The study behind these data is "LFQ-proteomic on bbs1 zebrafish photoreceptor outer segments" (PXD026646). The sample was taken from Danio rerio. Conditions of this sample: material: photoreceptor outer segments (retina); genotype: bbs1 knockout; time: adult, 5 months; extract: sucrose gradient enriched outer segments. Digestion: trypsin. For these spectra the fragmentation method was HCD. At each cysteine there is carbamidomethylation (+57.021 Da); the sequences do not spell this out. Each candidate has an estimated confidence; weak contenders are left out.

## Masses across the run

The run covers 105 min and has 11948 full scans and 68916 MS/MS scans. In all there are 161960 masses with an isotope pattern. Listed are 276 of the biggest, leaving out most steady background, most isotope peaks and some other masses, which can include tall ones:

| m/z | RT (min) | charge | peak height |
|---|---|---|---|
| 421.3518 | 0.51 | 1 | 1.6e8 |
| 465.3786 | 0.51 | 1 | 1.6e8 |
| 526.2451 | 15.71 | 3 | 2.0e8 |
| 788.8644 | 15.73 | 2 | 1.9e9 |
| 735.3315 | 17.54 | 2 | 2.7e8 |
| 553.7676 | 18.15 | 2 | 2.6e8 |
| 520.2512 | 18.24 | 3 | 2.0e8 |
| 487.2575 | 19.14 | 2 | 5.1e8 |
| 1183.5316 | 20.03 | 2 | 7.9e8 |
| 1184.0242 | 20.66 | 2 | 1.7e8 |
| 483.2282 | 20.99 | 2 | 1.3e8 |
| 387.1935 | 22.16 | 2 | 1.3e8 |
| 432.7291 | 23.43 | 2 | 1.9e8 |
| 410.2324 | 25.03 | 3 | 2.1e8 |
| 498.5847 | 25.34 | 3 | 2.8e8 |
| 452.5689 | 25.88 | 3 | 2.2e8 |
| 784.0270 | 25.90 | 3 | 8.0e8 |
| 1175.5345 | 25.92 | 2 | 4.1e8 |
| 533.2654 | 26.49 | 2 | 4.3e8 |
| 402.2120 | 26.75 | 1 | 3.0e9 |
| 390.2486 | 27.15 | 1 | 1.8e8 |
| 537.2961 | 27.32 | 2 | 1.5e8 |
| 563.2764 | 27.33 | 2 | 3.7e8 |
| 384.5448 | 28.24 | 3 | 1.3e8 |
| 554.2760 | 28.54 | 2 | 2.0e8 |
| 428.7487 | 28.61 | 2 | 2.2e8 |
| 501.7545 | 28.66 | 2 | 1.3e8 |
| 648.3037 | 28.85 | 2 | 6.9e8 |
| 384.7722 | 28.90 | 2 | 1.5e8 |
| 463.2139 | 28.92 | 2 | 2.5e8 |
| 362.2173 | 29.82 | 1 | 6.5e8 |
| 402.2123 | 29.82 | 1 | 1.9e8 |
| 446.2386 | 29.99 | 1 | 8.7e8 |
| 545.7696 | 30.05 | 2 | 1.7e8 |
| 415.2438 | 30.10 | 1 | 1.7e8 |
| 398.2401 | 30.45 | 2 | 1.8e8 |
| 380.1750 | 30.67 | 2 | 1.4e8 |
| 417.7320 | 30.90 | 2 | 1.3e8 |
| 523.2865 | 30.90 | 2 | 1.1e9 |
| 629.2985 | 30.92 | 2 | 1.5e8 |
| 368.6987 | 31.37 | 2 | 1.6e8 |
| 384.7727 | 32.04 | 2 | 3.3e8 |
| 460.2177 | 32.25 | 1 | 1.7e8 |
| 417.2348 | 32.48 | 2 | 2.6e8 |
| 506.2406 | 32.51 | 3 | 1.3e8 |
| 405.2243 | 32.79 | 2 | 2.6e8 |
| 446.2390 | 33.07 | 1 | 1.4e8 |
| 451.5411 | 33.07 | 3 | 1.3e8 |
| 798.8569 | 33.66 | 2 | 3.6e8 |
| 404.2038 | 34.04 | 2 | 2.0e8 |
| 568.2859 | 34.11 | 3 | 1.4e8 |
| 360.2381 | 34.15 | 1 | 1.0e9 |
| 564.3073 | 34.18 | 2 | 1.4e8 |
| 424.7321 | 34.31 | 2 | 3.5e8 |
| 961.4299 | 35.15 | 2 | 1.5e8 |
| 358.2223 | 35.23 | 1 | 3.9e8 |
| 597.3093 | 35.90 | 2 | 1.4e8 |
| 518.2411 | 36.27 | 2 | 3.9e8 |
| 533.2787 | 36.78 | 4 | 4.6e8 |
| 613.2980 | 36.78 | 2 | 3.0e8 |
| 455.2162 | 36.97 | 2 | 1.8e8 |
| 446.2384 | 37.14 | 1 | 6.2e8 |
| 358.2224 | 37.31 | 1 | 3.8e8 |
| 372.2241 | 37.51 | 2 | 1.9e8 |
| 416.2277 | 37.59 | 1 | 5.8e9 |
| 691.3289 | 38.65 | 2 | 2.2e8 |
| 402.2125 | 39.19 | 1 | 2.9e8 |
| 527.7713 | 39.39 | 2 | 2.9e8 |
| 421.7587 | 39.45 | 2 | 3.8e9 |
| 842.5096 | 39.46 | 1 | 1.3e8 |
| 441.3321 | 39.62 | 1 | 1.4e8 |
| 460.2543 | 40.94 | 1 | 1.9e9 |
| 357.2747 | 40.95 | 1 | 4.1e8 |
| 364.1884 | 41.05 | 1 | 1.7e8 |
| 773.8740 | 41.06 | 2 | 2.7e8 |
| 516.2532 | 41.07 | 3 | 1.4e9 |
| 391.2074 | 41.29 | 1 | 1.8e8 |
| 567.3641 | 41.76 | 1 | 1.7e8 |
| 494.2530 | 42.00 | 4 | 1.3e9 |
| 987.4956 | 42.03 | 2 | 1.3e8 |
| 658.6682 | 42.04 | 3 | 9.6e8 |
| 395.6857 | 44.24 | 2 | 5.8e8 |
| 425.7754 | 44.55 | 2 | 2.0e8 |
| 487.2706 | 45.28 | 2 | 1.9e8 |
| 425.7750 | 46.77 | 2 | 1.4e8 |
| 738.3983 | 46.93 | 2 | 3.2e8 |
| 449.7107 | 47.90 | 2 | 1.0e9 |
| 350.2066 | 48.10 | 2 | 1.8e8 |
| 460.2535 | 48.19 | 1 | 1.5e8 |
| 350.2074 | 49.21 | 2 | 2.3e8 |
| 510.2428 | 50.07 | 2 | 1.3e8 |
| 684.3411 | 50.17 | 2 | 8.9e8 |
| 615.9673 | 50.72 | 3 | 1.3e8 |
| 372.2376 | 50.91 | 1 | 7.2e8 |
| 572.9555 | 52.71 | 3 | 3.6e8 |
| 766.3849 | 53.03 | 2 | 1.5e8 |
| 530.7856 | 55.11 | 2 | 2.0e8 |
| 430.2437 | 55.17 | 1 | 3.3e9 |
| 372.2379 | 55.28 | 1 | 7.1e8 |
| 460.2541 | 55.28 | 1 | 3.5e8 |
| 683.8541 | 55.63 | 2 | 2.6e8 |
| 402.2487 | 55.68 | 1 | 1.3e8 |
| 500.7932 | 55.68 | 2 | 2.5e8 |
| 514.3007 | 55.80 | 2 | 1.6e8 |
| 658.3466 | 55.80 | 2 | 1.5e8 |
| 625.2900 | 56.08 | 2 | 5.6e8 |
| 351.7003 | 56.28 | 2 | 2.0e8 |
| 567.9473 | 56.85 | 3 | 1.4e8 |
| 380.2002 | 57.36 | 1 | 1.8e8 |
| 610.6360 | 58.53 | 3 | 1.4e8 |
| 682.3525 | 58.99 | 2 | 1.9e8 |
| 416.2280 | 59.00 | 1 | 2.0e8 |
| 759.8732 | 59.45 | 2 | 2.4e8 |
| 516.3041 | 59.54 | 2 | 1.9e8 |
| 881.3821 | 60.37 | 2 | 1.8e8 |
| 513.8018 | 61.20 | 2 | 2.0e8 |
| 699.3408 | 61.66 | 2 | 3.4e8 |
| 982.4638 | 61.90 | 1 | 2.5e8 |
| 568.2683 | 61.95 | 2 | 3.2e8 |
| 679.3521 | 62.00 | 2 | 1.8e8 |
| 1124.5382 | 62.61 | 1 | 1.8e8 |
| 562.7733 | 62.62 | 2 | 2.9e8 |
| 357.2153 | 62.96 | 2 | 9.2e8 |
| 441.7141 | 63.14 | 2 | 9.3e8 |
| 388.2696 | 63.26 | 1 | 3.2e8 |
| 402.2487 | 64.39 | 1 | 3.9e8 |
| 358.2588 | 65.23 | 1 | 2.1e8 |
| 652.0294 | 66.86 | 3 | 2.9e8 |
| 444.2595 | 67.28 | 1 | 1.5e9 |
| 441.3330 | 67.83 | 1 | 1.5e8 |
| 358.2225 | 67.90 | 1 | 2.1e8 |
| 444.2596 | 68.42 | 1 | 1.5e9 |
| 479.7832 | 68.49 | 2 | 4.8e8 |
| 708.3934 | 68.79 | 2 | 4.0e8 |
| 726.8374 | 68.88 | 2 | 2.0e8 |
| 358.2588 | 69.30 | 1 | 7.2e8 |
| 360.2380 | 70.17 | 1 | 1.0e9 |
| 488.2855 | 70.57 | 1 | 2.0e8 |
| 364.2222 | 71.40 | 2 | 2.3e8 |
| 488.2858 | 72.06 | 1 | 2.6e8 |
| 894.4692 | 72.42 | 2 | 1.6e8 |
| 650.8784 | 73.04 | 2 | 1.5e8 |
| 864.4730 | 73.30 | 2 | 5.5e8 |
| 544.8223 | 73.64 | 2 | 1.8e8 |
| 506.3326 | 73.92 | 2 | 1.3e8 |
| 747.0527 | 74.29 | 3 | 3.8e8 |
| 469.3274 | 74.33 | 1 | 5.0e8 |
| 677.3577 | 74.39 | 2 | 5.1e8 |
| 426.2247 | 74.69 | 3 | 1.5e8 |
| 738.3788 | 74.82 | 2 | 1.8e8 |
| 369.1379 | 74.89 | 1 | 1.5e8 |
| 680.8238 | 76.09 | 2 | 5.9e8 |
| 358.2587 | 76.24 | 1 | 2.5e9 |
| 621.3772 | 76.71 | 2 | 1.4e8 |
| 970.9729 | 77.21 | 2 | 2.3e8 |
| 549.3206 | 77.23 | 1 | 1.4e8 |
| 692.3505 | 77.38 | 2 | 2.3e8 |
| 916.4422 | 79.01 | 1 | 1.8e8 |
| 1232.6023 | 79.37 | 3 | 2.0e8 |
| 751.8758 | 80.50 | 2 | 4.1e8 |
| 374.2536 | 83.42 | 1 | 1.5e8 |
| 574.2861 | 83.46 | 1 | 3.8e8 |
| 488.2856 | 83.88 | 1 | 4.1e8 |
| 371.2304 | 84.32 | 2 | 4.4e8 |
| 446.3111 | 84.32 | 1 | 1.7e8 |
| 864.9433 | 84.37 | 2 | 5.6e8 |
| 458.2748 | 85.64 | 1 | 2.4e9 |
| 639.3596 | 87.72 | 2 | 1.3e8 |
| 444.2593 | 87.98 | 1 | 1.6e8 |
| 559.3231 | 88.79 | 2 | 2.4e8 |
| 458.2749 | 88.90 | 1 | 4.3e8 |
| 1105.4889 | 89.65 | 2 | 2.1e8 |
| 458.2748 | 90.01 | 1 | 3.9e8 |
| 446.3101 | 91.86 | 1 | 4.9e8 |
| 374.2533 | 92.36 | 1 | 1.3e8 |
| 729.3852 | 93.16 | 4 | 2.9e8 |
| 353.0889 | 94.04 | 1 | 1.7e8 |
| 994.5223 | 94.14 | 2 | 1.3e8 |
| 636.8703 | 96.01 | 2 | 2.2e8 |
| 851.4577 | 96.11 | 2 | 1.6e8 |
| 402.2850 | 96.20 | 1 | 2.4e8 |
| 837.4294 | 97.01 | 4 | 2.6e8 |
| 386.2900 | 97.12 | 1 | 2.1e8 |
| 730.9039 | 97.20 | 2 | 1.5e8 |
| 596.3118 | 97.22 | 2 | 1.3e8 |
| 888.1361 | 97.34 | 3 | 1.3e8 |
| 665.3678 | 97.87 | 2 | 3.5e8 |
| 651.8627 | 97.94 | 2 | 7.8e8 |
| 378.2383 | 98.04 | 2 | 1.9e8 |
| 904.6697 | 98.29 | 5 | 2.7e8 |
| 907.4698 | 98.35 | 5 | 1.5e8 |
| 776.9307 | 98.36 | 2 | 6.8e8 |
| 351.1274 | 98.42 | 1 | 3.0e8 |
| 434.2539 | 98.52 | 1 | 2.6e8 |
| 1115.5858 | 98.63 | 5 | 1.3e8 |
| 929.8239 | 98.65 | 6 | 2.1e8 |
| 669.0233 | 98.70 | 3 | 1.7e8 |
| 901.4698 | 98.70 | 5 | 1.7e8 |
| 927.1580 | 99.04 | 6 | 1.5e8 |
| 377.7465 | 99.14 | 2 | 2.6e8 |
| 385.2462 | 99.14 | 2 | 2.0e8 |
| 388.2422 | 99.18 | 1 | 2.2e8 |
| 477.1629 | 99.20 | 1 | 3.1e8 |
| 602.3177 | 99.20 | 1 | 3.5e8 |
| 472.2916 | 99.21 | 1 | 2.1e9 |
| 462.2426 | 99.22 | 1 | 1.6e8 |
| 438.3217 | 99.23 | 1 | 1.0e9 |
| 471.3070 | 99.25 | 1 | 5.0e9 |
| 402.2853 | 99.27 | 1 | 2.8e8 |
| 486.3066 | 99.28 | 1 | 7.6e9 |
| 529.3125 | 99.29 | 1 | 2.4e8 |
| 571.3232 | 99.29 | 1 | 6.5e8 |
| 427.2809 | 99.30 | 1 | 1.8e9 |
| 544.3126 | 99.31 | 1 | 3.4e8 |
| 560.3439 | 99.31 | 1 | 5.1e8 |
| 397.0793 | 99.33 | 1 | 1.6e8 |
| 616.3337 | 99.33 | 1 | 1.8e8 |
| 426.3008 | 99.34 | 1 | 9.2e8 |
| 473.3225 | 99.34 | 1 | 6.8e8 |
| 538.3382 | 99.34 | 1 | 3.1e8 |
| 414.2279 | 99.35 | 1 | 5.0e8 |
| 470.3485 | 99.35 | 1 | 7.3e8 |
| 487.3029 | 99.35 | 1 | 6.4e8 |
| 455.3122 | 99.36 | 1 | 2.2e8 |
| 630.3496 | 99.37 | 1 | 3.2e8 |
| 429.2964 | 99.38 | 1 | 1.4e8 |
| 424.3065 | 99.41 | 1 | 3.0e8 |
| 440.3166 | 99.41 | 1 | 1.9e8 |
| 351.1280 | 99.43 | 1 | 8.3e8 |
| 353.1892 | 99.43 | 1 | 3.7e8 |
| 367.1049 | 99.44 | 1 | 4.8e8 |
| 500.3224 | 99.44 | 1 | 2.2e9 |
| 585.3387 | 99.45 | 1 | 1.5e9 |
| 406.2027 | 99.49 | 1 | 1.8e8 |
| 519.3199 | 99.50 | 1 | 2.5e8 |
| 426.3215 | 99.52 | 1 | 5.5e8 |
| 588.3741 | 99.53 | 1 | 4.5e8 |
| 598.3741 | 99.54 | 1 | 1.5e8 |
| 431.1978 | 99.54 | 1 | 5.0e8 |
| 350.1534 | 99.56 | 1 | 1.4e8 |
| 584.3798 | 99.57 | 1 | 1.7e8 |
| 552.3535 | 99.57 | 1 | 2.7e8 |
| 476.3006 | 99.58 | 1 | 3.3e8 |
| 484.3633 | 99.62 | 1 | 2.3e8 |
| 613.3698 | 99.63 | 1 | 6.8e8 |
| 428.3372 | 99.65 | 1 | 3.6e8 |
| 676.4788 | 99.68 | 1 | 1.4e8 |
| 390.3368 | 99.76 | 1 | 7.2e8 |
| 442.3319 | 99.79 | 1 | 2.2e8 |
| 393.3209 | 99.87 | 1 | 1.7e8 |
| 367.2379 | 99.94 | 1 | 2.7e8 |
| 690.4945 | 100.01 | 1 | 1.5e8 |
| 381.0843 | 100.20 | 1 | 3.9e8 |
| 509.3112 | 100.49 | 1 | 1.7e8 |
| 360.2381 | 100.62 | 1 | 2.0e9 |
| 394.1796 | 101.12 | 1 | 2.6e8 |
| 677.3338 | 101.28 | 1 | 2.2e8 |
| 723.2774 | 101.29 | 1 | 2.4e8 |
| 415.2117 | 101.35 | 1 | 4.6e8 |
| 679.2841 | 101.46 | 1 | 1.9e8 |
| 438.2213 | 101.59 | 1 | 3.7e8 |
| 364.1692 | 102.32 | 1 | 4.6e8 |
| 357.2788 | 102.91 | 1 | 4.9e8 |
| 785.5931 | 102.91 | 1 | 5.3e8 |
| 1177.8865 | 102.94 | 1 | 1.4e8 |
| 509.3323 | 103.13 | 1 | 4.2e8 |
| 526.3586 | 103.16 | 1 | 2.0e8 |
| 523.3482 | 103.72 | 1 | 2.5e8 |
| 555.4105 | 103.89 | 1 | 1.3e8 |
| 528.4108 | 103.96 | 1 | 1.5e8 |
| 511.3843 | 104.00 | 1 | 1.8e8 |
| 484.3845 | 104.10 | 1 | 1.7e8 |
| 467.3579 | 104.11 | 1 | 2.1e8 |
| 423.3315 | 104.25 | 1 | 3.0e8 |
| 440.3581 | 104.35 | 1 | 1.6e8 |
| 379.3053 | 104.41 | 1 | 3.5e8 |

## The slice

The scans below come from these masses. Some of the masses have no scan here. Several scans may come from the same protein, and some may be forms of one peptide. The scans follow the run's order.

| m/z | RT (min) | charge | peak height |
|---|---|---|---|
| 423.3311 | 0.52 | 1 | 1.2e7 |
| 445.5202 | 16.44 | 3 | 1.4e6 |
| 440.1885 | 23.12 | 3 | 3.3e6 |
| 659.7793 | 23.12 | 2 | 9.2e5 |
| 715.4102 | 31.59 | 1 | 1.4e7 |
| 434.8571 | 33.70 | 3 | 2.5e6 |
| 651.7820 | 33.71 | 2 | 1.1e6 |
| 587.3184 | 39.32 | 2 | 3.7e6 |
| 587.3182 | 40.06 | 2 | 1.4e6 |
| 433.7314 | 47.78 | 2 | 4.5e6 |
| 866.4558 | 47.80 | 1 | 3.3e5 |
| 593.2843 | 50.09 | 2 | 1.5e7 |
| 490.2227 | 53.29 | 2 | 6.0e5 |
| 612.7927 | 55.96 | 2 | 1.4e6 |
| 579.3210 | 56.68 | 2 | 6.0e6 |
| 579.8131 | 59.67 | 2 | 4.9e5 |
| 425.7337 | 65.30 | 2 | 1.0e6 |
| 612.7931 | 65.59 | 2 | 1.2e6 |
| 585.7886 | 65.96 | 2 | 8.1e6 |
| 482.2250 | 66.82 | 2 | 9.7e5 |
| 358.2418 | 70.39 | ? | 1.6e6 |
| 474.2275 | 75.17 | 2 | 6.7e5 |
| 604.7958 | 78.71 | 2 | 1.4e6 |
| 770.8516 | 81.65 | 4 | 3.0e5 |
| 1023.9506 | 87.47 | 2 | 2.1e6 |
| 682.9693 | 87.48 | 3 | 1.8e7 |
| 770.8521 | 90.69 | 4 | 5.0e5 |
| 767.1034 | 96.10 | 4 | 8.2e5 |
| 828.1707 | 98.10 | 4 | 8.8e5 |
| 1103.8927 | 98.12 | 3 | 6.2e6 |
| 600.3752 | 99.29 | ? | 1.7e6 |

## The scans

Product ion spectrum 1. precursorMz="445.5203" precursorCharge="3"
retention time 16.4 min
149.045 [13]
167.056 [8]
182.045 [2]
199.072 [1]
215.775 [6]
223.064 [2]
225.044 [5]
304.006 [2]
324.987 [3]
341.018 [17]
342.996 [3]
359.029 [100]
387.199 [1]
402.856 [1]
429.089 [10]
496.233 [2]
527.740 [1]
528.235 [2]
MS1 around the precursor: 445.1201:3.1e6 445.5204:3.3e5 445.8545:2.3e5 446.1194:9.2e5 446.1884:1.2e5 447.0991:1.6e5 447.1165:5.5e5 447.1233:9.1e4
Candidate: DM(ox)QENLHM(ox)ER (uncertain)
Source protein: Phosphodiesterase (pde6a, Q800E7), if the peptide is right
Peak labels: 199.072 (b2-CH4SO) | 387.199 (y3-CH4SO) | 527.740 (y8-H2O++) | 528.235 (y8-NH3++)

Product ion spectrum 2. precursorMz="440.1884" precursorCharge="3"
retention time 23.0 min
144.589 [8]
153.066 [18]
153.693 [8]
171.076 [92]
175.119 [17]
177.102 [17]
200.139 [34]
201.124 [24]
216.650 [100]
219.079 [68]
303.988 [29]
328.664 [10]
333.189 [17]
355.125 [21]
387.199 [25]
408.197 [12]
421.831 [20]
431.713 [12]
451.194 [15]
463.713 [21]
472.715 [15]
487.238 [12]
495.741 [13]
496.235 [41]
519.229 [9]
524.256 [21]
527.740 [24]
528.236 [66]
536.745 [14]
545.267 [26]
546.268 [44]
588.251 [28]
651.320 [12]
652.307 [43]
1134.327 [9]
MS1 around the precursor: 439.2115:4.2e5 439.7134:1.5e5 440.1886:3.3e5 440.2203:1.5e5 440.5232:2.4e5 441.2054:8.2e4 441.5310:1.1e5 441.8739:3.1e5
Candidate: DMQENLHM(ox)ER (secure)
Source protein: Phosphodiesterase (pde6a, Q800E7)
Peak labels: 175.119 (y1) | 219.079 (a2) | 387.199 (y3-CH4SO) | 408.197 (y6++) | 451.194 (y3) | 463.713 (y7-H2O++) | 472.715 (y7++) | 524.256 (y4-CH4SO) | 527.740 (y8-H2O++) | 528.236 (y8-NH3++) | 536.745 (y8++) | 588.251 (y4)

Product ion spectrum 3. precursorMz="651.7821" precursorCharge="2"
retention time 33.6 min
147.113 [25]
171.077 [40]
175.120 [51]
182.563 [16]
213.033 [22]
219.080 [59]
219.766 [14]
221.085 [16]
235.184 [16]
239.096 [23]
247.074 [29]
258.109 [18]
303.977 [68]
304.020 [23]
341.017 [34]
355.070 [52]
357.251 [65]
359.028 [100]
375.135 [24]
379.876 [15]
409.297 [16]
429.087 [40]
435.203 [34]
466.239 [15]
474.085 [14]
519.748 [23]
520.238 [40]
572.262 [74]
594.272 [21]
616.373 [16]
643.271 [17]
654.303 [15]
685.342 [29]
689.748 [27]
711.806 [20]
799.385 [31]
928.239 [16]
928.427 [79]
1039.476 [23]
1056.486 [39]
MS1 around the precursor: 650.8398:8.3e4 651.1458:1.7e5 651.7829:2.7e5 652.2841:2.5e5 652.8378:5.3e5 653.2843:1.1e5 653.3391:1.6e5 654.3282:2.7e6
Compared with scan 2, this peptide measures about 15.99 Da lighter. Recurring here: scan 2's y1. Moved by the same mass: scan 2's y3 to 435.203, y4 to 572.262.
Candidate: DMQENLHMER (secure)
Source protein: Phosphodiesterase (pde6a, Q800E7)
Peak labels: 175.120 (y1) | 219.080 (a2) | 247.074 (b2) | 258.109 (internal-QE) | 375.135 (b3) | 435.203 (y3) | 519.748 (y8-H2O++) | 520.238 (y8-NH3++) | 572.262 (y4) | 594.272 (y9++) | 643.271 (precursor-NH3++) | 685.342 (y5) | 799.385 (y6) | 928.427 (y7) | 1039.476 (y8-NH3) | 1056.486 (y8)

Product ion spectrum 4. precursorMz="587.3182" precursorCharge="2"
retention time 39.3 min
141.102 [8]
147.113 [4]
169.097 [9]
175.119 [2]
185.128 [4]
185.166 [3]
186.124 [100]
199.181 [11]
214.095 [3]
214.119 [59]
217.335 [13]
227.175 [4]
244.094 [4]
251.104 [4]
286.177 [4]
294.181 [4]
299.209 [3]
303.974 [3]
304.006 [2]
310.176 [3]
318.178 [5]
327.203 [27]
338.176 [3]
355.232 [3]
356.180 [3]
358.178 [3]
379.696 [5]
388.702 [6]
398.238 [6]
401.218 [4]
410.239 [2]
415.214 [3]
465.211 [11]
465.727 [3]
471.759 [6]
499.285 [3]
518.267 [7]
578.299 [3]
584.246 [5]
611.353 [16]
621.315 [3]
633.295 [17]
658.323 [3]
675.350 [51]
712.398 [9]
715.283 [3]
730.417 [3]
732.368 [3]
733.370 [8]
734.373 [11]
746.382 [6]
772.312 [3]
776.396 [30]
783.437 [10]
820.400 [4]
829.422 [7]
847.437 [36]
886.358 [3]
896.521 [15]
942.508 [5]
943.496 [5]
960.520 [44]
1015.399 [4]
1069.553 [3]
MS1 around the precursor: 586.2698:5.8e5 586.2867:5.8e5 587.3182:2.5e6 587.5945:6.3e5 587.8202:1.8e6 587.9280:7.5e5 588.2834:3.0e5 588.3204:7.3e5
Candidate: NVLATPIM(ox)NGK (secure)
Source protein: Phosphodiesterase (pde6a, Q800E7)
Peak labels: 147.113 (y1) | 185.128 (internal-LA) | 186.124 (a2) | 214.119 (b2) | 286.177 (internal-LAT) | 299.209 (a3) | 310.176 (b3-NH3) | 318.178 (y3) | 327.203 (b3) | 338.176 (y6++) | 358.178 (internal-PIM(ox)) | 379.696 (y7-H2O++) | 388.702 (y7++) | 398.238 (b4) | 401.218 (y4-CH4SO) | 415.214 (y8-H2O++) | 465.211 (y4) | 471.759 (y9-H2O++) | 499.285 (b5) | 578.299 (y5) | 611.353 (y6-CH4SO) | 658.323 (y6-NH3) | 675.350 (y6) | 712.398 (y7-CH4SO) | 776.396 (y7) | 783.437 (y8-CH4SO) | 829.422 (y8-H2O) | 847.437 (y8) | 896.521 (y9-CH4SO) | 942.508 (y9-H2O) | 943.496 (y9-NH3) | 960.520 (y9)
Probable second peptide in the scan: HM(ox)ALDMGNEIDTQNR/3 at m/z 587.59, with 175.119 (y1) | 518.267 (y4) | 584.246 (b5) | 633.295 (y5) | 746.382 (y6) | 772.312 (b7) | 886.358 (b8) | 1015.399 (b9)

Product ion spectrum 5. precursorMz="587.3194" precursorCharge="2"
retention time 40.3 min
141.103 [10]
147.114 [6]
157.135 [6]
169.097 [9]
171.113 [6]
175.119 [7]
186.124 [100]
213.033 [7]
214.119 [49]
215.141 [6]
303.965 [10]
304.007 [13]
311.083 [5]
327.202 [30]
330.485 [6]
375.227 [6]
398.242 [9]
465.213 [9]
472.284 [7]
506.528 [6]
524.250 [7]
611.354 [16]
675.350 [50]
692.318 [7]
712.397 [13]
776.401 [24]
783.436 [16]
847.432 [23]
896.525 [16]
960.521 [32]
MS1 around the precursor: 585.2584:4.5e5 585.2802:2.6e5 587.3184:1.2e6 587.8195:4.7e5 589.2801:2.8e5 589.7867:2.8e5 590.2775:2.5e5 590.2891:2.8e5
The same precursor as scan 4. The peaks in common include scan 4's b3, b4, y1, y4, y6, y7, y8 and y9.
Candidate: NVLATPIM(ox)NGK (secure)
Source protein: Phosphodiesterase (pde6a, Q800E7)
Peak labels: 147.114 (y1) | 186.124 (a2) | 214.119 (b2) | 327.202 (b3) | 398.242 (b4) | 465.213 (y4) | 611.354 (y6-CH4SO) | 675.350 (y6) | 712.397 (y7-CH4SO) | 776.401 (y7) | 783.436 (y8-CH4SO) | 847.432 (y8) | 896.525 (y9-CH4SO) | 960.521 (y9)

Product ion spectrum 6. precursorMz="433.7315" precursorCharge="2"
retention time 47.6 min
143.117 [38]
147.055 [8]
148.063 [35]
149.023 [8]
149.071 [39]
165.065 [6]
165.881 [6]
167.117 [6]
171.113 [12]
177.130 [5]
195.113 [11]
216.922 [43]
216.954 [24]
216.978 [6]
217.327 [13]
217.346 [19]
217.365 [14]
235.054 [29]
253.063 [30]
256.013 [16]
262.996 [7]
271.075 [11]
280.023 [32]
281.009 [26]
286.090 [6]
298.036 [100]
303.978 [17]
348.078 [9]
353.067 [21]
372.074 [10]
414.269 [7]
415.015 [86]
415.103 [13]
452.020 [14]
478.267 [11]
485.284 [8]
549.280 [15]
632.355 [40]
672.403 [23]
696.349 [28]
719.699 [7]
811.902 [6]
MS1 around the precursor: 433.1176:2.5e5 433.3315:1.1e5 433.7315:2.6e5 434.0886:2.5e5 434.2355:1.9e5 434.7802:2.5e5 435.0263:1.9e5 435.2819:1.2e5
Candidate: AVFNLM(ox)R (probable)
Source protein: Phosphodiesterase (pde6a, Q800E7)
Peak labels: 143.117 (a2) | 171.113 (b2) | 485.284 (y4-CH4SO) | 549.280 (y4) | 632.355 (y5-CH4SO) | 696.349 (y5)

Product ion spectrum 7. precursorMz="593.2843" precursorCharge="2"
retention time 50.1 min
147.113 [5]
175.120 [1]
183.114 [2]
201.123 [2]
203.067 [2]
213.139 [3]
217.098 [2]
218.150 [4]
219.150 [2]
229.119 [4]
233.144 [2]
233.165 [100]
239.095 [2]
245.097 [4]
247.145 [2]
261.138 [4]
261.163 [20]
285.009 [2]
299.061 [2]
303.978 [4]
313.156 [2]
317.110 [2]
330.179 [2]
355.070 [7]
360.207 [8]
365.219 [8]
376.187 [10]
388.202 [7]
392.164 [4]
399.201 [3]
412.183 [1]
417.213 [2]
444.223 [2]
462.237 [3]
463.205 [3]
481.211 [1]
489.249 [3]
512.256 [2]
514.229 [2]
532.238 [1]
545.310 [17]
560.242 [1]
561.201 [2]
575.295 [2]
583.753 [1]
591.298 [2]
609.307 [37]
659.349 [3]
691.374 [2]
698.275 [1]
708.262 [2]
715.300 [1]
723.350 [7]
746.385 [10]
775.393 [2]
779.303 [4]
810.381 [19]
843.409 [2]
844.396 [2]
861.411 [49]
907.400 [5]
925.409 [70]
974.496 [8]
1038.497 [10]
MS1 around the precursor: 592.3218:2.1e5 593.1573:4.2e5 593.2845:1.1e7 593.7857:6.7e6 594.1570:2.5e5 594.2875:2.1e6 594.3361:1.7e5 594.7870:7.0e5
Candidate: FLDSNPM(ox)FAK (secure)
Source protein: Phosphodiesterase (pde6a, Q800E7)
Peak labels: 147.113 (y1) | 201.123 (y2-NH3) | 203.067 (internal-DS) | 218.150 (y2) | 229.119 (internal-LD) | 233.165 (a2) | 245.097 (internal-PM(ox)) | 261.163 (b2) | 317.110 (internal-DSN) | 365.219 (y3) | 376.187 (b3) | 392.164 (internal-PM(ox)F) | 463.205 (y8++) | 512.256 (y4) | 545.310 (y5-CH4SO) | 560.242 (b5-NH3) | 609.307 (y5) | 659.349 (y6-CH4SO) | 723.350 (y6) | 746.385 (y7-CH4SO) | 810.381 (y7) | 861.411 (y8-CH4SO) | 907.400 (y8-H2O) | 925.409 (y8) | 974.496 (y9-CH4SO) | 1038.497 (y9)

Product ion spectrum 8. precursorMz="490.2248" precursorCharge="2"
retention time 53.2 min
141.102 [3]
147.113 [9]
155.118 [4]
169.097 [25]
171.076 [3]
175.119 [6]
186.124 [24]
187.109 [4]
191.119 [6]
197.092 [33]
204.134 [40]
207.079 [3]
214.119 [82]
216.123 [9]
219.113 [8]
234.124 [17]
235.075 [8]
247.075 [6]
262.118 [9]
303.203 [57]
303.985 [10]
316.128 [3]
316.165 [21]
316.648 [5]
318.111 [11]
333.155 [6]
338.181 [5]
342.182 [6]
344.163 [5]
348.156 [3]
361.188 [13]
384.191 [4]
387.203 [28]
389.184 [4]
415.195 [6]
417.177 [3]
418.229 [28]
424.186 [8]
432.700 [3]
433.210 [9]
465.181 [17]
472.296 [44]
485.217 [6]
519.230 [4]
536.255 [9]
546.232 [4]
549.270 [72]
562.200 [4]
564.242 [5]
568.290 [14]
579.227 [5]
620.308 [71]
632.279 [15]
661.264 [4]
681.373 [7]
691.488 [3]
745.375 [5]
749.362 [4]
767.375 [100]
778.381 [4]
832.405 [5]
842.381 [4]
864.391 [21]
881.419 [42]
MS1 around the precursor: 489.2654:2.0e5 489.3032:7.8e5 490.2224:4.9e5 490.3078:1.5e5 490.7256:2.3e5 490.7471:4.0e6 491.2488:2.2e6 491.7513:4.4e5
Candidate: M(ox)SLFM(ox)YR (probable)
Source protein: Phosphodiesterase (pde6a, Q800E7)
Peak labels: 171.076 (b2-CH4SO) | 175.119 (y1) | 207.079 (a2) | 235.075 (b2) | 316.648 (y4++) | 338.181 (y2) | 348.156 (b3) | 485.217 (y3) | 568.290 (y4-CH4SO) | 632.279 (y4) | 681.373 (y5-CH4SO) | 745.375 (y5) | 832.405 (y6)
Probable second peptide in the scan: VNFAMDVGK/2 at m/z 490.75, with 147.113 (y1) | 204.134 (y2) | 214.119 (b2) | 303.203 (y3) | 361.188 (b3) | 418.229 (y4) | 549.270 (y5) | 620.308 (y6) | 767.375 (y7) | 881.419 (y8)

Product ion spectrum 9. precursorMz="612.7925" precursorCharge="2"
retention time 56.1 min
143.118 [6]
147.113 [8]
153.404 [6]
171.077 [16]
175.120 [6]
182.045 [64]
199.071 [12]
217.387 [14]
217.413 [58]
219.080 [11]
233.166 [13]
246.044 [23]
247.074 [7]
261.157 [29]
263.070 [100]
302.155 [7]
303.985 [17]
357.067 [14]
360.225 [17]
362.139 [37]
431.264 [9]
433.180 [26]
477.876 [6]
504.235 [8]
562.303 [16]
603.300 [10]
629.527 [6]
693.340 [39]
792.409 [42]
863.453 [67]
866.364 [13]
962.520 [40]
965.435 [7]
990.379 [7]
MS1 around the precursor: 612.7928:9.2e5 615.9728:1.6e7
Candidate: DM(ox)VAVMMAVNK (secure)
Source protein: Phosphodiesterase (pde6a, Q800E7)
Peak labels: 147.113 (y1) | 199.071 (b2-CH4SO) | 261.157 (y2) | 263.070 (b2) | 302.155 (internal-AVM) | 360.225 (y3) | 362.139 (b3) | 431.264 (y4) | 433.180 (b4) | 562.303 (y5) | 693.340 (y6) | 792.409 (y7) | 863.453 (y8) | 962.520 (y9)

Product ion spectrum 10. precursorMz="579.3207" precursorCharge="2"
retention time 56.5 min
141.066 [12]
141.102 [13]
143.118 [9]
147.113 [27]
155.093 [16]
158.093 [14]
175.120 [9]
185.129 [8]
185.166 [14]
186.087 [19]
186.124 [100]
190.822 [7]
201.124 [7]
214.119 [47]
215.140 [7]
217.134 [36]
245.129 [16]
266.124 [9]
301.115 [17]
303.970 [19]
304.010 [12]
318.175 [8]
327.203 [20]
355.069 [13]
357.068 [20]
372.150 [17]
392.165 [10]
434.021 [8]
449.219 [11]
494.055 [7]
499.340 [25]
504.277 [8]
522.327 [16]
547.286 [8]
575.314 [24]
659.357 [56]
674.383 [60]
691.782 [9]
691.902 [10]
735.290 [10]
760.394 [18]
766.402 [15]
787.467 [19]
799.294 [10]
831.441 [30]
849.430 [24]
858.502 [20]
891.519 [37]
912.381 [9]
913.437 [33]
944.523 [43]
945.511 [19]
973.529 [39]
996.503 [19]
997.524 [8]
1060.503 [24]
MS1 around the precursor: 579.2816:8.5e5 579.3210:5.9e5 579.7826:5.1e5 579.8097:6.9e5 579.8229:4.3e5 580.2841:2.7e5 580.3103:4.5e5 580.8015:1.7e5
Against scan 4, the neutral mass is about 16.00 Da lighter. Recurring here: that scan's b2, b3, y1 and y3. Shifted by that mass: scan 4's y4 to 449.219, y6 to 659.357, y7 to 760.394, y8 to 831.441, y9 to 944.523.
Candidate: NVLATPIMNGK (secure)
Source protein: Phosphodiesterase (pde6a, Q800E7)
Peak labels: 147.113 (y1) | 186.124 (a2) | 214.119 (b2) | 318.175 (y3) | 327.203 (b3) | 449.219 (y4) | 659.357 (y6) | 760.394 (y7) | 831.441 (y8) | 944.523 (y9)
Probable second peptide in the scan: NADAIVAEVTR/2 at m/z 579.81, with 175.120 (y1) | 186.087 (b2) | 301.115 (b3) | 372.150 (b4) | 504.277 (y4) | 575.314 (y5) | 674.383 (y6) | 787.467 (y7) | 858.502 (y8) | 973.529 (y9)

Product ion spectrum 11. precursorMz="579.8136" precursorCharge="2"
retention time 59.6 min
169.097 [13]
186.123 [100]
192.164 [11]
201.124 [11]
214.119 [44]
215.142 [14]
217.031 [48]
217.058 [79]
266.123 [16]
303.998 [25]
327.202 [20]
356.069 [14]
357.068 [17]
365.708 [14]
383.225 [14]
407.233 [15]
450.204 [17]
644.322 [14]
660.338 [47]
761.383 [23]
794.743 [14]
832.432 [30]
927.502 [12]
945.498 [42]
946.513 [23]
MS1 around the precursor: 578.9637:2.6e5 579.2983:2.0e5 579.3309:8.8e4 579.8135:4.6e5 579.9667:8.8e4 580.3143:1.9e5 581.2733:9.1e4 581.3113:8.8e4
Against scan 10, the neutral mass is about 0.99 Da heavier. Recurring here: scan 10's b2 and b3. Moved by the same mass: scan 10's y4 to 450.204, y6 to 660.338, y7 to 761.383, y8 to 832.432, y9 to 945.498.
Candidate: NVLATPIMN(deam)GK (probable)
Source protein: Phosphodiesterase (pde6a, Q800E7)
Peak labels: 186.123 (a2) | 214.119 (b2) | 327.202 (b3) | 450.204 (y4) | 660.338 (y6) | 761.383 (y7) | 832.432 (y8) | 927.502 (y9-H2O) | 945.498 (y9)

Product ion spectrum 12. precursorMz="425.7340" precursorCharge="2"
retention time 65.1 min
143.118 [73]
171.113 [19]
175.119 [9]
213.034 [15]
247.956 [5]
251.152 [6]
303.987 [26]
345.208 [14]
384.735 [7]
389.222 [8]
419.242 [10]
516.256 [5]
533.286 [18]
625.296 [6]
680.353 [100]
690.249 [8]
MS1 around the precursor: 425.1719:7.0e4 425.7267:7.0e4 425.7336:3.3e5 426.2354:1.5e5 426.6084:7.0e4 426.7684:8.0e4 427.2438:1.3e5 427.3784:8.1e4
Compared with scan 6, the neutral mass is about 16.00 Da lighter. Shared peaks include that scan's b2. Moved by the same mass: that scan's y4 to 533.286, y5 to 680.353.
Candidate: AVFNLMR (probable)
Source protein: Phosphodiesterase (pde6a, Q800E7)
Peak labels: 143.118 (a2) | 171.113 (b2) | 175.119 (y1) | 419.242 (y3) | 516.256 (y4-NH3) | 533.286 (y4) | 680.353 (y5)

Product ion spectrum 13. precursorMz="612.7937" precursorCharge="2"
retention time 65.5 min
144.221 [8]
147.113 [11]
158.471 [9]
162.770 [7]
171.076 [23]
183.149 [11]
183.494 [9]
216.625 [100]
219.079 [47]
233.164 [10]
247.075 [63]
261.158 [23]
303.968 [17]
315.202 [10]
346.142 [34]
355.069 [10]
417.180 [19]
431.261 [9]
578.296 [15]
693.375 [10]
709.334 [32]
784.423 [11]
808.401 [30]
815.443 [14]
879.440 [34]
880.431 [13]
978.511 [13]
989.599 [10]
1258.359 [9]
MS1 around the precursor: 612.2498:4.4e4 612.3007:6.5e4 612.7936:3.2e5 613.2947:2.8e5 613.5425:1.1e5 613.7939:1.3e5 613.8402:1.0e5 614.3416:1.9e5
The same precursor as scan 9, but 9 min later. A modification may sit on another residue here, which would move the fragments between the two sites. Shared peaks include scan 9's y1, y2 and y4.
Candidate: DMVAVMM(ox)AVNK (probable)
Source protein: Phosphodiesterase (pde6a, Q800E7)
Peak labels: 147.113 (y1) | 219.079 (a2) | 247.075 (b2) | 261.158 (y2) | 346.142 (b3) | 417.180 (b4) | 431.261 (y4) | 578.296 (y5) | 709.334 (y6) | 808.401 (y7) | 815.443 (y8-CH4SO) | 879.440 (y8) | 978.511 (y9)

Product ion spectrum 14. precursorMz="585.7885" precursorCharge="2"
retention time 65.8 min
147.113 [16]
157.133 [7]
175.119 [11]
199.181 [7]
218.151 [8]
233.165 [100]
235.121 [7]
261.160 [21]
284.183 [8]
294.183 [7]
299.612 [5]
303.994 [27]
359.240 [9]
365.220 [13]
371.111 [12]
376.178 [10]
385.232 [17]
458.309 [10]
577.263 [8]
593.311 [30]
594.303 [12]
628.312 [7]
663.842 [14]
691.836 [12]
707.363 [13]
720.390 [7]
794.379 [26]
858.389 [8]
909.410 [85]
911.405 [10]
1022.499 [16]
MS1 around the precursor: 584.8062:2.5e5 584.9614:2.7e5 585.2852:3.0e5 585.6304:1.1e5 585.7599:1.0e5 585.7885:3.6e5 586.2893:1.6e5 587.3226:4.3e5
Candidate: FLDSNPMFAK at M+1 (secure)
Source protein: Phosphodiesterase (pde6a, Q800E7)
Peak labels: 147.113 (y1) | 218.151 (y2) | 233.165 (a2) | 261.160 (b2) | 365.220 (y3) | 577.263 (b5) | 593.311 (y5) | 707.363 (y6) | 794.379 (y7) | 909.410 (y8) | 1022.499 (y9)

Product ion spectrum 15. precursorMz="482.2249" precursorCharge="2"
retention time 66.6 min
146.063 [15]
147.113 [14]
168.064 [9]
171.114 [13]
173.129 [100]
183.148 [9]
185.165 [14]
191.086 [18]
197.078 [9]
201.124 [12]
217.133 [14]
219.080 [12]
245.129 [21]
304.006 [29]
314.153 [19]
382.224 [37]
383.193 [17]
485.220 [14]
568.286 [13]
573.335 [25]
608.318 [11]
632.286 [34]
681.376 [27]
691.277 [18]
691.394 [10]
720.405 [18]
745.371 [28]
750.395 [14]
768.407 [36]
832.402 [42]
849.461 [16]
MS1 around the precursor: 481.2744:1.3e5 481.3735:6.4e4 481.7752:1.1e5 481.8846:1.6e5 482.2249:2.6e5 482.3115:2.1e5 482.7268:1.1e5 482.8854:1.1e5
Against scan 8, the neutral mass is about 16.00 Da lighter. The peaks in common include scan 8's y3, y4, y5 and y6. Moved by the same mass: scan 8's b2 to 219.080.
Candidate: MSLFM(ox)YR (secure)
Source protein: Phosphodiesterase (pde6a, Q800E7)
Peak labels: 191.086 (a2) | 219.080 (b2) | 314.153 (b3-H2O) | 485.220 (y3) | 568.286 (y4-CH4SO) | 632.286 (y4) | 681.376 (y5-CH4SO) | 745.371 (y5) | 768.407 (y6-CH4SO) | 832.402 (y6)

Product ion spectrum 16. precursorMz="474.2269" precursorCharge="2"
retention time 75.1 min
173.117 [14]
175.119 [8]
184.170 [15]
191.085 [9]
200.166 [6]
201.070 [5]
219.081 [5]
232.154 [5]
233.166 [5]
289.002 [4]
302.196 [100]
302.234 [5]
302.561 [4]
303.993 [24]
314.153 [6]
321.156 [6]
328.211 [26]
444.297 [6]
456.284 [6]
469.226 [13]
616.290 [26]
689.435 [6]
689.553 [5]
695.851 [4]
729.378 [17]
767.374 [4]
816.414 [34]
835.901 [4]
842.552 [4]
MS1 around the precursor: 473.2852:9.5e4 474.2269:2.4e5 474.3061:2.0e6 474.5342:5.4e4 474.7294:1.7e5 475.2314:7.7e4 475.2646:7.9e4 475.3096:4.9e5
Relative to scan 15, the neutral mass is about 16.00 Da lighter. Shared peaks include that scan's b2. Moved by the same mass: scan 15's y3 to 469.226, y4 to 616.290, y5 to 729.378, y6 to 816.414.
Candidate: MSLFMYR (secure)
Source protein: Phosphodiesterase (pde6a, Q800E7)
Peak labels: 175.119 (y1) | 191.085 (a2) | 201.070 (b2-H2O) | 219.081 (b2) | 314.153 (b3-H2O) | 321.156 (y2-NH3) | 469.226 (y3) | 616.290 (y4) | 729.378 (y5) | 816.414 (y6)

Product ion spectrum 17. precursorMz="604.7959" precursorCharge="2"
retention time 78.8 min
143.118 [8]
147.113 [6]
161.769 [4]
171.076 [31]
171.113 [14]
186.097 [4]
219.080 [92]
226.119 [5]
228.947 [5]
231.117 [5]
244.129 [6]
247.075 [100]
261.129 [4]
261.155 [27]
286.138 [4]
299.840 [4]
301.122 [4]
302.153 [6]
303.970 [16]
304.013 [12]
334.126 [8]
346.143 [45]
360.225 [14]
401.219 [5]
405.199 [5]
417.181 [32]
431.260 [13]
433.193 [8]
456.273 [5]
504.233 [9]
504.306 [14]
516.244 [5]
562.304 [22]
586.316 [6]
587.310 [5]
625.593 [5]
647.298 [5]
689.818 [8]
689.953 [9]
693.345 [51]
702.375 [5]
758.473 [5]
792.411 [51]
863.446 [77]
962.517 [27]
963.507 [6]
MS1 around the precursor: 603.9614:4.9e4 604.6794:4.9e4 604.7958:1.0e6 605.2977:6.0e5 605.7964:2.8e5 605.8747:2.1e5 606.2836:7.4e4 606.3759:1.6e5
Compared with scan 9, the neutral mass is about 15.99 Da lighter. Recurring here: that scan's y2, y3, y4, y5, y6, y7, y8 and y9. Shifted by that mass: scan 9's b2 to 247.075, b3 to 346.143, b4 to 417.181.
Candidate: DMVAVMMAVNK (secure)
Source protein: Phosphodiesterase (pde6a, Q800E7)
Peak labels: 143.118 (internal-VA-CO) | 147.113 (y1) | 171.113 (internal-VA) | 219.080 (a2) | 231.117 (internal-MV) | 244.129 (y2-NH3) | 247.075 (b2) | 261.155 (y2) | 302.153 (internal-MVA) | 334.126 (internal-MMA) | 346.143 (b3) | 360.225 (y3) | 401.219 (internal-MVAV) | 417.181 (b4) | 431.260 (y4) | 433.193 (internal-AVMM) | 516.244 (b5) | 562.304 (y5) | 647.298 (b6) | 693.345 (y6) | 792.411 (y7) | 863.446 (y8) | 962.517 (y9)

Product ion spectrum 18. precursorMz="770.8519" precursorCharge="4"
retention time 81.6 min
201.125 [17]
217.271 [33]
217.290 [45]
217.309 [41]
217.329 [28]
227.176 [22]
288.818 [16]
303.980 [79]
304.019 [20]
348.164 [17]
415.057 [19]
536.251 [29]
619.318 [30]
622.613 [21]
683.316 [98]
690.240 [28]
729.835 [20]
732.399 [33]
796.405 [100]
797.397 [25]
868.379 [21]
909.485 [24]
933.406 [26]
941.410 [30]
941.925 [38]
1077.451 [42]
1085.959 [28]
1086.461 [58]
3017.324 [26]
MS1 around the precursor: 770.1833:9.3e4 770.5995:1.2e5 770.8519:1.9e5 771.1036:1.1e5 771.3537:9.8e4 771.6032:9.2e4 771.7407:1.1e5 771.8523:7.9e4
Candidate: QTAVDISSHHELSSMEECEIIFDM(ox)VR at M+1 (uncertain)
Source protein: Phosphodiesterase (pde6a, Q800E7), if the peptide is right
Peak labels: 536.251 (y4) | 619.318 (y5-CH4SO) | 683.316 (y5) | 796.405 (y6) | 868.379 (b16-NH3++) | 909.485 (y7) | 941.410 (b17++) | 1077.451 (b19-NH3++) | 1085.959 (b19++) | 1086.461 (b19++ M+1)

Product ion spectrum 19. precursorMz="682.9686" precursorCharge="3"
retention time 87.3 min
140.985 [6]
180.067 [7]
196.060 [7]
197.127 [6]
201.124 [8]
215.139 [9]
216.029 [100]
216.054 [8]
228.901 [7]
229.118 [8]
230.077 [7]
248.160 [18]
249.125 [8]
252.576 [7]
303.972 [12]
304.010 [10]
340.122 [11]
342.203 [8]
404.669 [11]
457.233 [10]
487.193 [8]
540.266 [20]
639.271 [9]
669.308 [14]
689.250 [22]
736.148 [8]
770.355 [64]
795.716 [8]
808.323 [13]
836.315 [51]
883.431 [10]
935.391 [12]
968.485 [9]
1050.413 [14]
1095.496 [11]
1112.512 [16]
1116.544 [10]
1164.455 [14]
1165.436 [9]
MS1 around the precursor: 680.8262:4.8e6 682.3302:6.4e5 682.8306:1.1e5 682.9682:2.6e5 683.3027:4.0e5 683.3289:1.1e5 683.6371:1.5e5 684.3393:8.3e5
Candidate: DSHFSDFVDNLTEYETK (secure)
Source protein: Phosphodiesterase (pde6a, Q800E7)
Peak labels: 197.127 (internal-LT-H2O) | 215.139 (internal-LT) | 230.077 (internal-DN) | 248.160 (y2) | 340.122 (b3) | 487.193 (b4) | 540.266 (y4) | 639.271 (b11++) | 669.308 (y5) | 689.250 (b6) | 770.355 (y6) | 808.323 (a7) | 836.315 (b7) | 883.431 (y7) | 935.391 (b8) | 1050.413 (b9) | 1112.512 (y9) | 1164.455 (b10)

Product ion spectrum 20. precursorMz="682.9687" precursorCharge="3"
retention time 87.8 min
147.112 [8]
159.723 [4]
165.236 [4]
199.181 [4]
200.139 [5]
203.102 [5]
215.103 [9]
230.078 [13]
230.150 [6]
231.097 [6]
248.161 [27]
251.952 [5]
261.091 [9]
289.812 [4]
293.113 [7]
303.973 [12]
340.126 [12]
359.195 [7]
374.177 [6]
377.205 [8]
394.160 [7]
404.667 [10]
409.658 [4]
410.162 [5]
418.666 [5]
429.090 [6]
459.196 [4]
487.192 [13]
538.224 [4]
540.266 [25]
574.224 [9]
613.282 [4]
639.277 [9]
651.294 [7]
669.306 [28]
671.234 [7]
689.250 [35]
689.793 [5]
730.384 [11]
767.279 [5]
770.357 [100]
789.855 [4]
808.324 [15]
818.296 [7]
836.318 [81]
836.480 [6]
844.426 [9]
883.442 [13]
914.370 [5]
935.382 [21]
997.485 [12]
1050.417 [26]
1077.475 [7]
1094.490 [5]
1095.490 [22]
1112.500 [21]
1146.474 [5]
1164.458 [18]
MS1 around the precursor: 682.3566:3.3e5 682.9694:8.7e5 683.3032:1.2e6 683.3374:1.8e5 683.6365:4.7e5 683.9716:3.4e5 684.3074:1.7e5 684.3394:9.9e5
The same precursor as scan 19. Recurring here: that scan's b10, b11++, y2, y4, y5, y6, y7 and y9.
Candidate: DSHFSDFVDNLTEYETK (secure)
Source protein: Phosphodiesterase (pde6a, Q800E7)
Peak labels: 147.112 (y1) | 203.102 (internal-TE-CO) | 215.103 (internal-VD) | 230.078 (internal-DN) | 230.150 (y2-H2O) | 231.097 (internal-TE) | 248.161 (y2) | 293.113 (internal-EY) | 340.126 (b3) | 359.195 (y3-H2O) | 377.205 (y3) | 394.160 (internal-TEY) | 409.658 (b7-H2O++) | 418.666 (b7++) | 459.196 (b8-H2O++) | 487.192 (b4) | 540.266 (y4) | 574.224 (b5) | 639.277 (b11++) | 651.294 (y5-H2O) | 669.306 (y5) | 671.234 (b6-H2O) | 689.250 (b6) | 689.793 (b12++) | 770.357 (y6) | 808.324 (a7) | 836.318 (b7) | 883.442 (y7) | 935.382 (b8) | 997.485 (y8) | 1050.417 (b9) | 1094.490 (y9-H2O) | 1095.490 (y9-NH3) | 1112.500 (y9) | 1164.458 (b10)

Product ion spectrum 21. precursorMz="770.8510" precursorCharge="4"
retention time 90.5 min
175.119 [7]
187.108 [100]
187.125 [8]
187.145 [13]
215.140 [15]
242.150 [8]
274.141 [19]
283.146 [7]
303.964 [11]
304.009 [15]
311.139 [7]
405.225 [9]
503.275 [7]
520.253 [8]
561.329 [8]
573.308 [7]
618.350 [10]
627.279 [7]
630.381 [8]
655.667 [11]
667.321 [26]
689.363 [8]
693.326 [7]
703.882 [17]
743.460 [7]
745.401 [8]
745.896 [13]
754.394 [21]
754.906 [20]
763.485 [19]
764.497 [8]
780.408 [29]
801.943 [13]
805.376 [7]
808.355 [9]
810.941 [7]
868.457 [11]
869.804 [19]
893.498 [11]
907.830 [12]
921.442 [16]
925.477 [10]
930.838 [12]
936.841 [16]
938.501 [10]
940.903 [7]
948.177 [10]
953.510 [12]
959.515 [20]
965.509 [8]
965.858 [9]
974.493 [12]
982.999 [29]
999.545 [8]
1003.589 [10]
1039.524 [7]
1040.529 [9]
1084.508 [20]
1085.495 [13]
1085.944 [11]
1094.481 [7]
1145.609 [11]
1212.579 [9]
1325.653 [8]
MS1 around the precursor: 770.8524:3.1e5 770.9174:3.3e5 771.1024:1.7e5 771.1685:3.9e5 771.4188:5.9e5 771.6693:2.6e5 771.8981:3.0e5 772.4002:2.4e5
Candidate: QTAVDISSHHELSSM(ox)EECEIIFDMVR at M+1 (uncertain)
Source protein: Phosphodiesterase (pde6a, Q800E7), if the peptide is right
Peak labels: 175.119 (y1) | 283.146 (b3-H2O) | 405.225 (y3) | 520.253 (y4) | 667.321 (y5) | 780.408 (y6) | 893.498 (y7) | 921.442 (b9-H2O) | 940.903 (b17-NH3++)

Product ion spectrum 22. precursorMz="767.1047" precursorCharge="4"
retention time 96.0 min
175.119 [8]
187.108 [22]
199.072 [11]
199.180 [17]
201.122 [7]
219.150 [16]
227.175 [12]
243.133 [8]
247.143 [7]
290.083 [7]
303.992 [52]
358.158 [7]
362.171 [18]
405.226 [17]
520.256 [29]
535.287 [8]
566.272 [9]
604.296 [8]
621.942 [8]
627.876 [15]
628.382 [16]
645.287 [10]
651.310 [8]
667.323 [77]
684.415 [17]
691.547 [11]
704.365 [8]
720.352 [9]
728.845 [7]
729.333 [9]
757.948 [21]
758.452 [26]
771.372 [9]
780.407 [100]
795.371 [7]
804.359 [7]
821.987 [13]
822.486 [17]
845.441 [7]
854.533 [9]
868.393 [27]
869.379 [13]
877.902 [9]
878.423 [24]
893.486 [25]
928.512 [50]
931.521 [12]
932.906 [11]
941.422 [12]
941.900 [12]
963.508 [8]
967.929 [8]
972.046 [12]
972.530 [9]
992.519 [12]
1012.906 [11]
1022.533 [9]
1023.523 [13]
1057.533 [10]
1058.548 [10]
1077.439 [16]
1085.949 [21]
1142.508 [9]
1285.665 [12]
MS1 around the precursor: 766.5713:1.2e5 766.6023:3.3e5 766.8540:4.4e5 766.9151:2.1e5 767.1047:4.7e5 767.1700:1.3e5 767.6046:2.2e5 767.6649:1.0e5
Candidate: QTAVDISSHHELSSMEECEIIFDMVR at M+2 (probable)
Source protein: Phosphodiesterase (pde6a, Q800E7)
Peak labels: 175.119 (y1) | 405.226 (y3) | 520.256 (y4) | 651.310 (b12-NH3++) | 667.323 (y5) | 780.407 (y6) | 868.393 (b16-NH3++) | 893.486 (y7) | 932.906 (b17-NH3++) | 941.422 (b17++) | 1012.906 (b18-NH3++) | 1022.533 (y8) | 1077.439 (b19-NH3++) | 1085.949 (b19++) | 1142.508 (b20++)

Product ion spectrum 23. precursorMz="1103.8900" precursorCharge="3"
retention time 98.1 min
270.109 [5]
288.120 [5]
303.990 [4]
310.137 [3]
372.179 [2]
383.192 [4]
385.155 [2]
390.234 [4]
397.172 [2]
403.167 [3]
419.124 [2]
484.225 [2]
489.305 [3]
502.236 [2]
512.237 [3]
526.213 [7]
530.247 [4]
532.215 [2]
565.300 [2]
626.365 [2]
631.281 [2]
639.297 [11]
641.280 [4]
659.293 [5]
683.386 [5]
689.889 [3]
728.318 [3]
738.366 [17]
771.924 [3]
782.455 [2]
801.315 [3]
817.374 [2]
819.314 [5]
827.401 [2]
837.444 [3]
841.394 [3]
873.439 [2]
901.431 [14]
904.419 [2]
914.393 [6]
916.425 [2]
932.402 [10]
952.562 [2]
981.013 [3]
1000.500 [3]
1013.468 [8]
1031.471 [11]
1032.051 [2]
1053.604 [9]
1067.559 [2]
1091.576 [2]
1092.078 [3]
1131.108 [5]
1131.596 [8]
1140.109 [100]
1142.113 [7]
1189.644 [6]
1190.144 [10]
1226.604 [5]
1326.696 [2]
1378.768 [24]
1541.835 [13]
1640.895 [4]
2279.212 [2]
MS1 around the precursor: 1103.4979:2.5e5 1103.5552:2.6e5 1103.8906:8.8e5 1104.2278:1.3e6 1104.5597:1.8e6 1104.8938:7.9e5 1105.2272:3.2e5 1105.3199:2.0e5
Candidate: DATLEECLVPPDSEIVYPLDTGIVGHVATAK (secure)
Source protein: Phosphodiesterase (pde6a, Q800E7)
Peak labels: 270.109 (b3-H2O) | 288.120 (b3) | 372.179 (internal-LEE) | 383.192 (b4-H2O) | 385.155 (internal-ECL-H2O) | 390.234 (y4) | 397.172 (internal-PPDS) | 403.167 (internal-ECL) | 419.124 (internal-EEC) | 489.305 (y5) | 502.236 (internal-ECLV) | 512.237 (b5-H2O) | 526.213 (internal-PPDSE) | 530.247 (b5) | 626.365 (y6) | 639.297 (internal-PPDSEI) | 641.280 (b6-H2O) | 659.293 (b6) | 683.386 (y7) | 689.889 (y14++) | 782.455 (y8) | 801.315 (b7-H2O) | 819.314 (b7) | 914.393 (b8-H2O) | 932.402 (b8) | 952.562 (y10) | 1013.468 (b9-H2O) | 1031.471 (b9) | 1053.604 (y11) | 1091.576 (y21++) | 1092.078 (y21++ M+1) | 1131.108 (y22-H2O++) | 1131.596 (y22-NH3++) | 1140.109 (y22++) | 1189.644 (y23++) | 1190.144 (y23++ M+1) | 1378.768 (y14) | 1541.835 (y15) | 1640.895 (y16) | 2279.212 (y22)

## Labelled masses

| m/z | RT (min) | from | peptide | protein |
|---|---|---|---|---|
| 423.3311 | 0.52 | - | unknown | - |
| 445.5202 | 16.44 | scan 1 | DM(ox)QENLHM(ox)ER (uncertain) | pde6a, if the peptide is right |
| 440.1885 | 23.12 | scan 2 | DMQENLHM(ox)ER | pde6a |
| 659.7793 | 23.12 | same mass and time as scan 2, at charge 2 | DMQENLHM(ox)ER | pde6a |
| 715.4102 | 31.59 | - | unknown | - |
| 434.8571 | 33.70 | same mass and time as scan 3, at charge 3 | DMQENLHMER | pde6a |
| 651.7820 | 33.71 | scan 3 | DMQENLHMER | pde6a |
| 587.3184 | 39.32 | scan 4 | NVLATPIM(ox)NGK | pde6a |
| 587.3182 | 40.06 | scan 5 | NVLATPIM(ox)NGK | pde6a |
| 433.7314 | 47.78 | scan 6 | AVFNLM(ox)R | pde6a |
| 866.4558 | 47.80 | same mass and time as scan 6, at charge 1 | AVFNLM(ox)R | pde6a |
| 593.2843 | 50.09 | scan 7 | FLDSNPM(ox)FAK | pde6a |
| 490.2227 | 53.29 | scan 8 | M(ox)SLFM(ox)YR | pde6a |
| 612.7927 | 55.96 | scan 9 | DM(ox)VAVMMAVNK | pde6a |
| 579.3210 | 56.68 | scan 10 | NVLATPIMNGK | pde6a |
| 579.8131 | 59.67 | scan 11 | NVLATPIMN(deam)GK | pde6a |
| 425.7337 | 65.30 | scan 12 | AVFNLMR | pde6a |
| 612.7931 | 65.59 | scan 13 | DMVAVMM(ox)AVNK | pde6a |
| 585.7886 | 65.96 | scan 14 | FLDSNPMFAK at M+1 | pde6a |
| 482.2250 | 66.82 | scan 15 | MSLFM(ox)YR | pde6a |
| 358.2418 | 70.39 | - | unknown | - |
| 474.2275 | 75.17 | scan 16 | MSLFMYR | pde6a |
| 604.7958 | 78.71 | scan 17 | DMVAVMMAVNK | pde6a |
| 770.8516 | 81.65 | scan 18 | QTAVDISSHHELSSMEECEIIFDM(ox)VR at M+1 (uncertain) | pde6a, if the peptide is right |
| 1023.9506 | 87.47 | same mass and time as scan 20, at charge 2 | DSHFSDFVDNLTEYETK | pde6a |
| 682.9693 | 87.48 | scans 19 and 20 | DSHFSDFVDNLTEYETK | pde6a |
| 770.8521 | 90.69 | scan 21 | QTAVDISSHHELSSM(ox)EECEIIFDMVR at M+1 (uncertain) | pde6a, if the peptide is right |
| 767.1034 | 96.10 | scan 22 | QTAVDISSHHELSSMEECEIIFDMVR at M+2 | pde6a |
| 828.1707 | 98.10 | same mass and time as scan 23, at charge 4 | DATLEECLVPPDSEIVYPLDTGIVGHVATAK | pde6a |
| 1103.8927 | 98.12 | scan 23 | DATLEECLVPPDSEIVYPLDTGIVGHVATAK | pde6a |
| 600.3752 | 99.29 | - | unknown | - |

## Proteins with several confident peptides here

- Scans 2, 3, 4, 5, 6, 7, 8, 9, 10, 11, 12, 13, 14, 15, 16, 17, 19, 20, 22 and 23: 9 peptides of Phosphodiesterase (pde6a, Q800E7). These scans cover residues 12-21, 42-84, 95-101, 119-149 and 160-198 of its 858 residues. Scans 1, 18 and 21 may belong here too.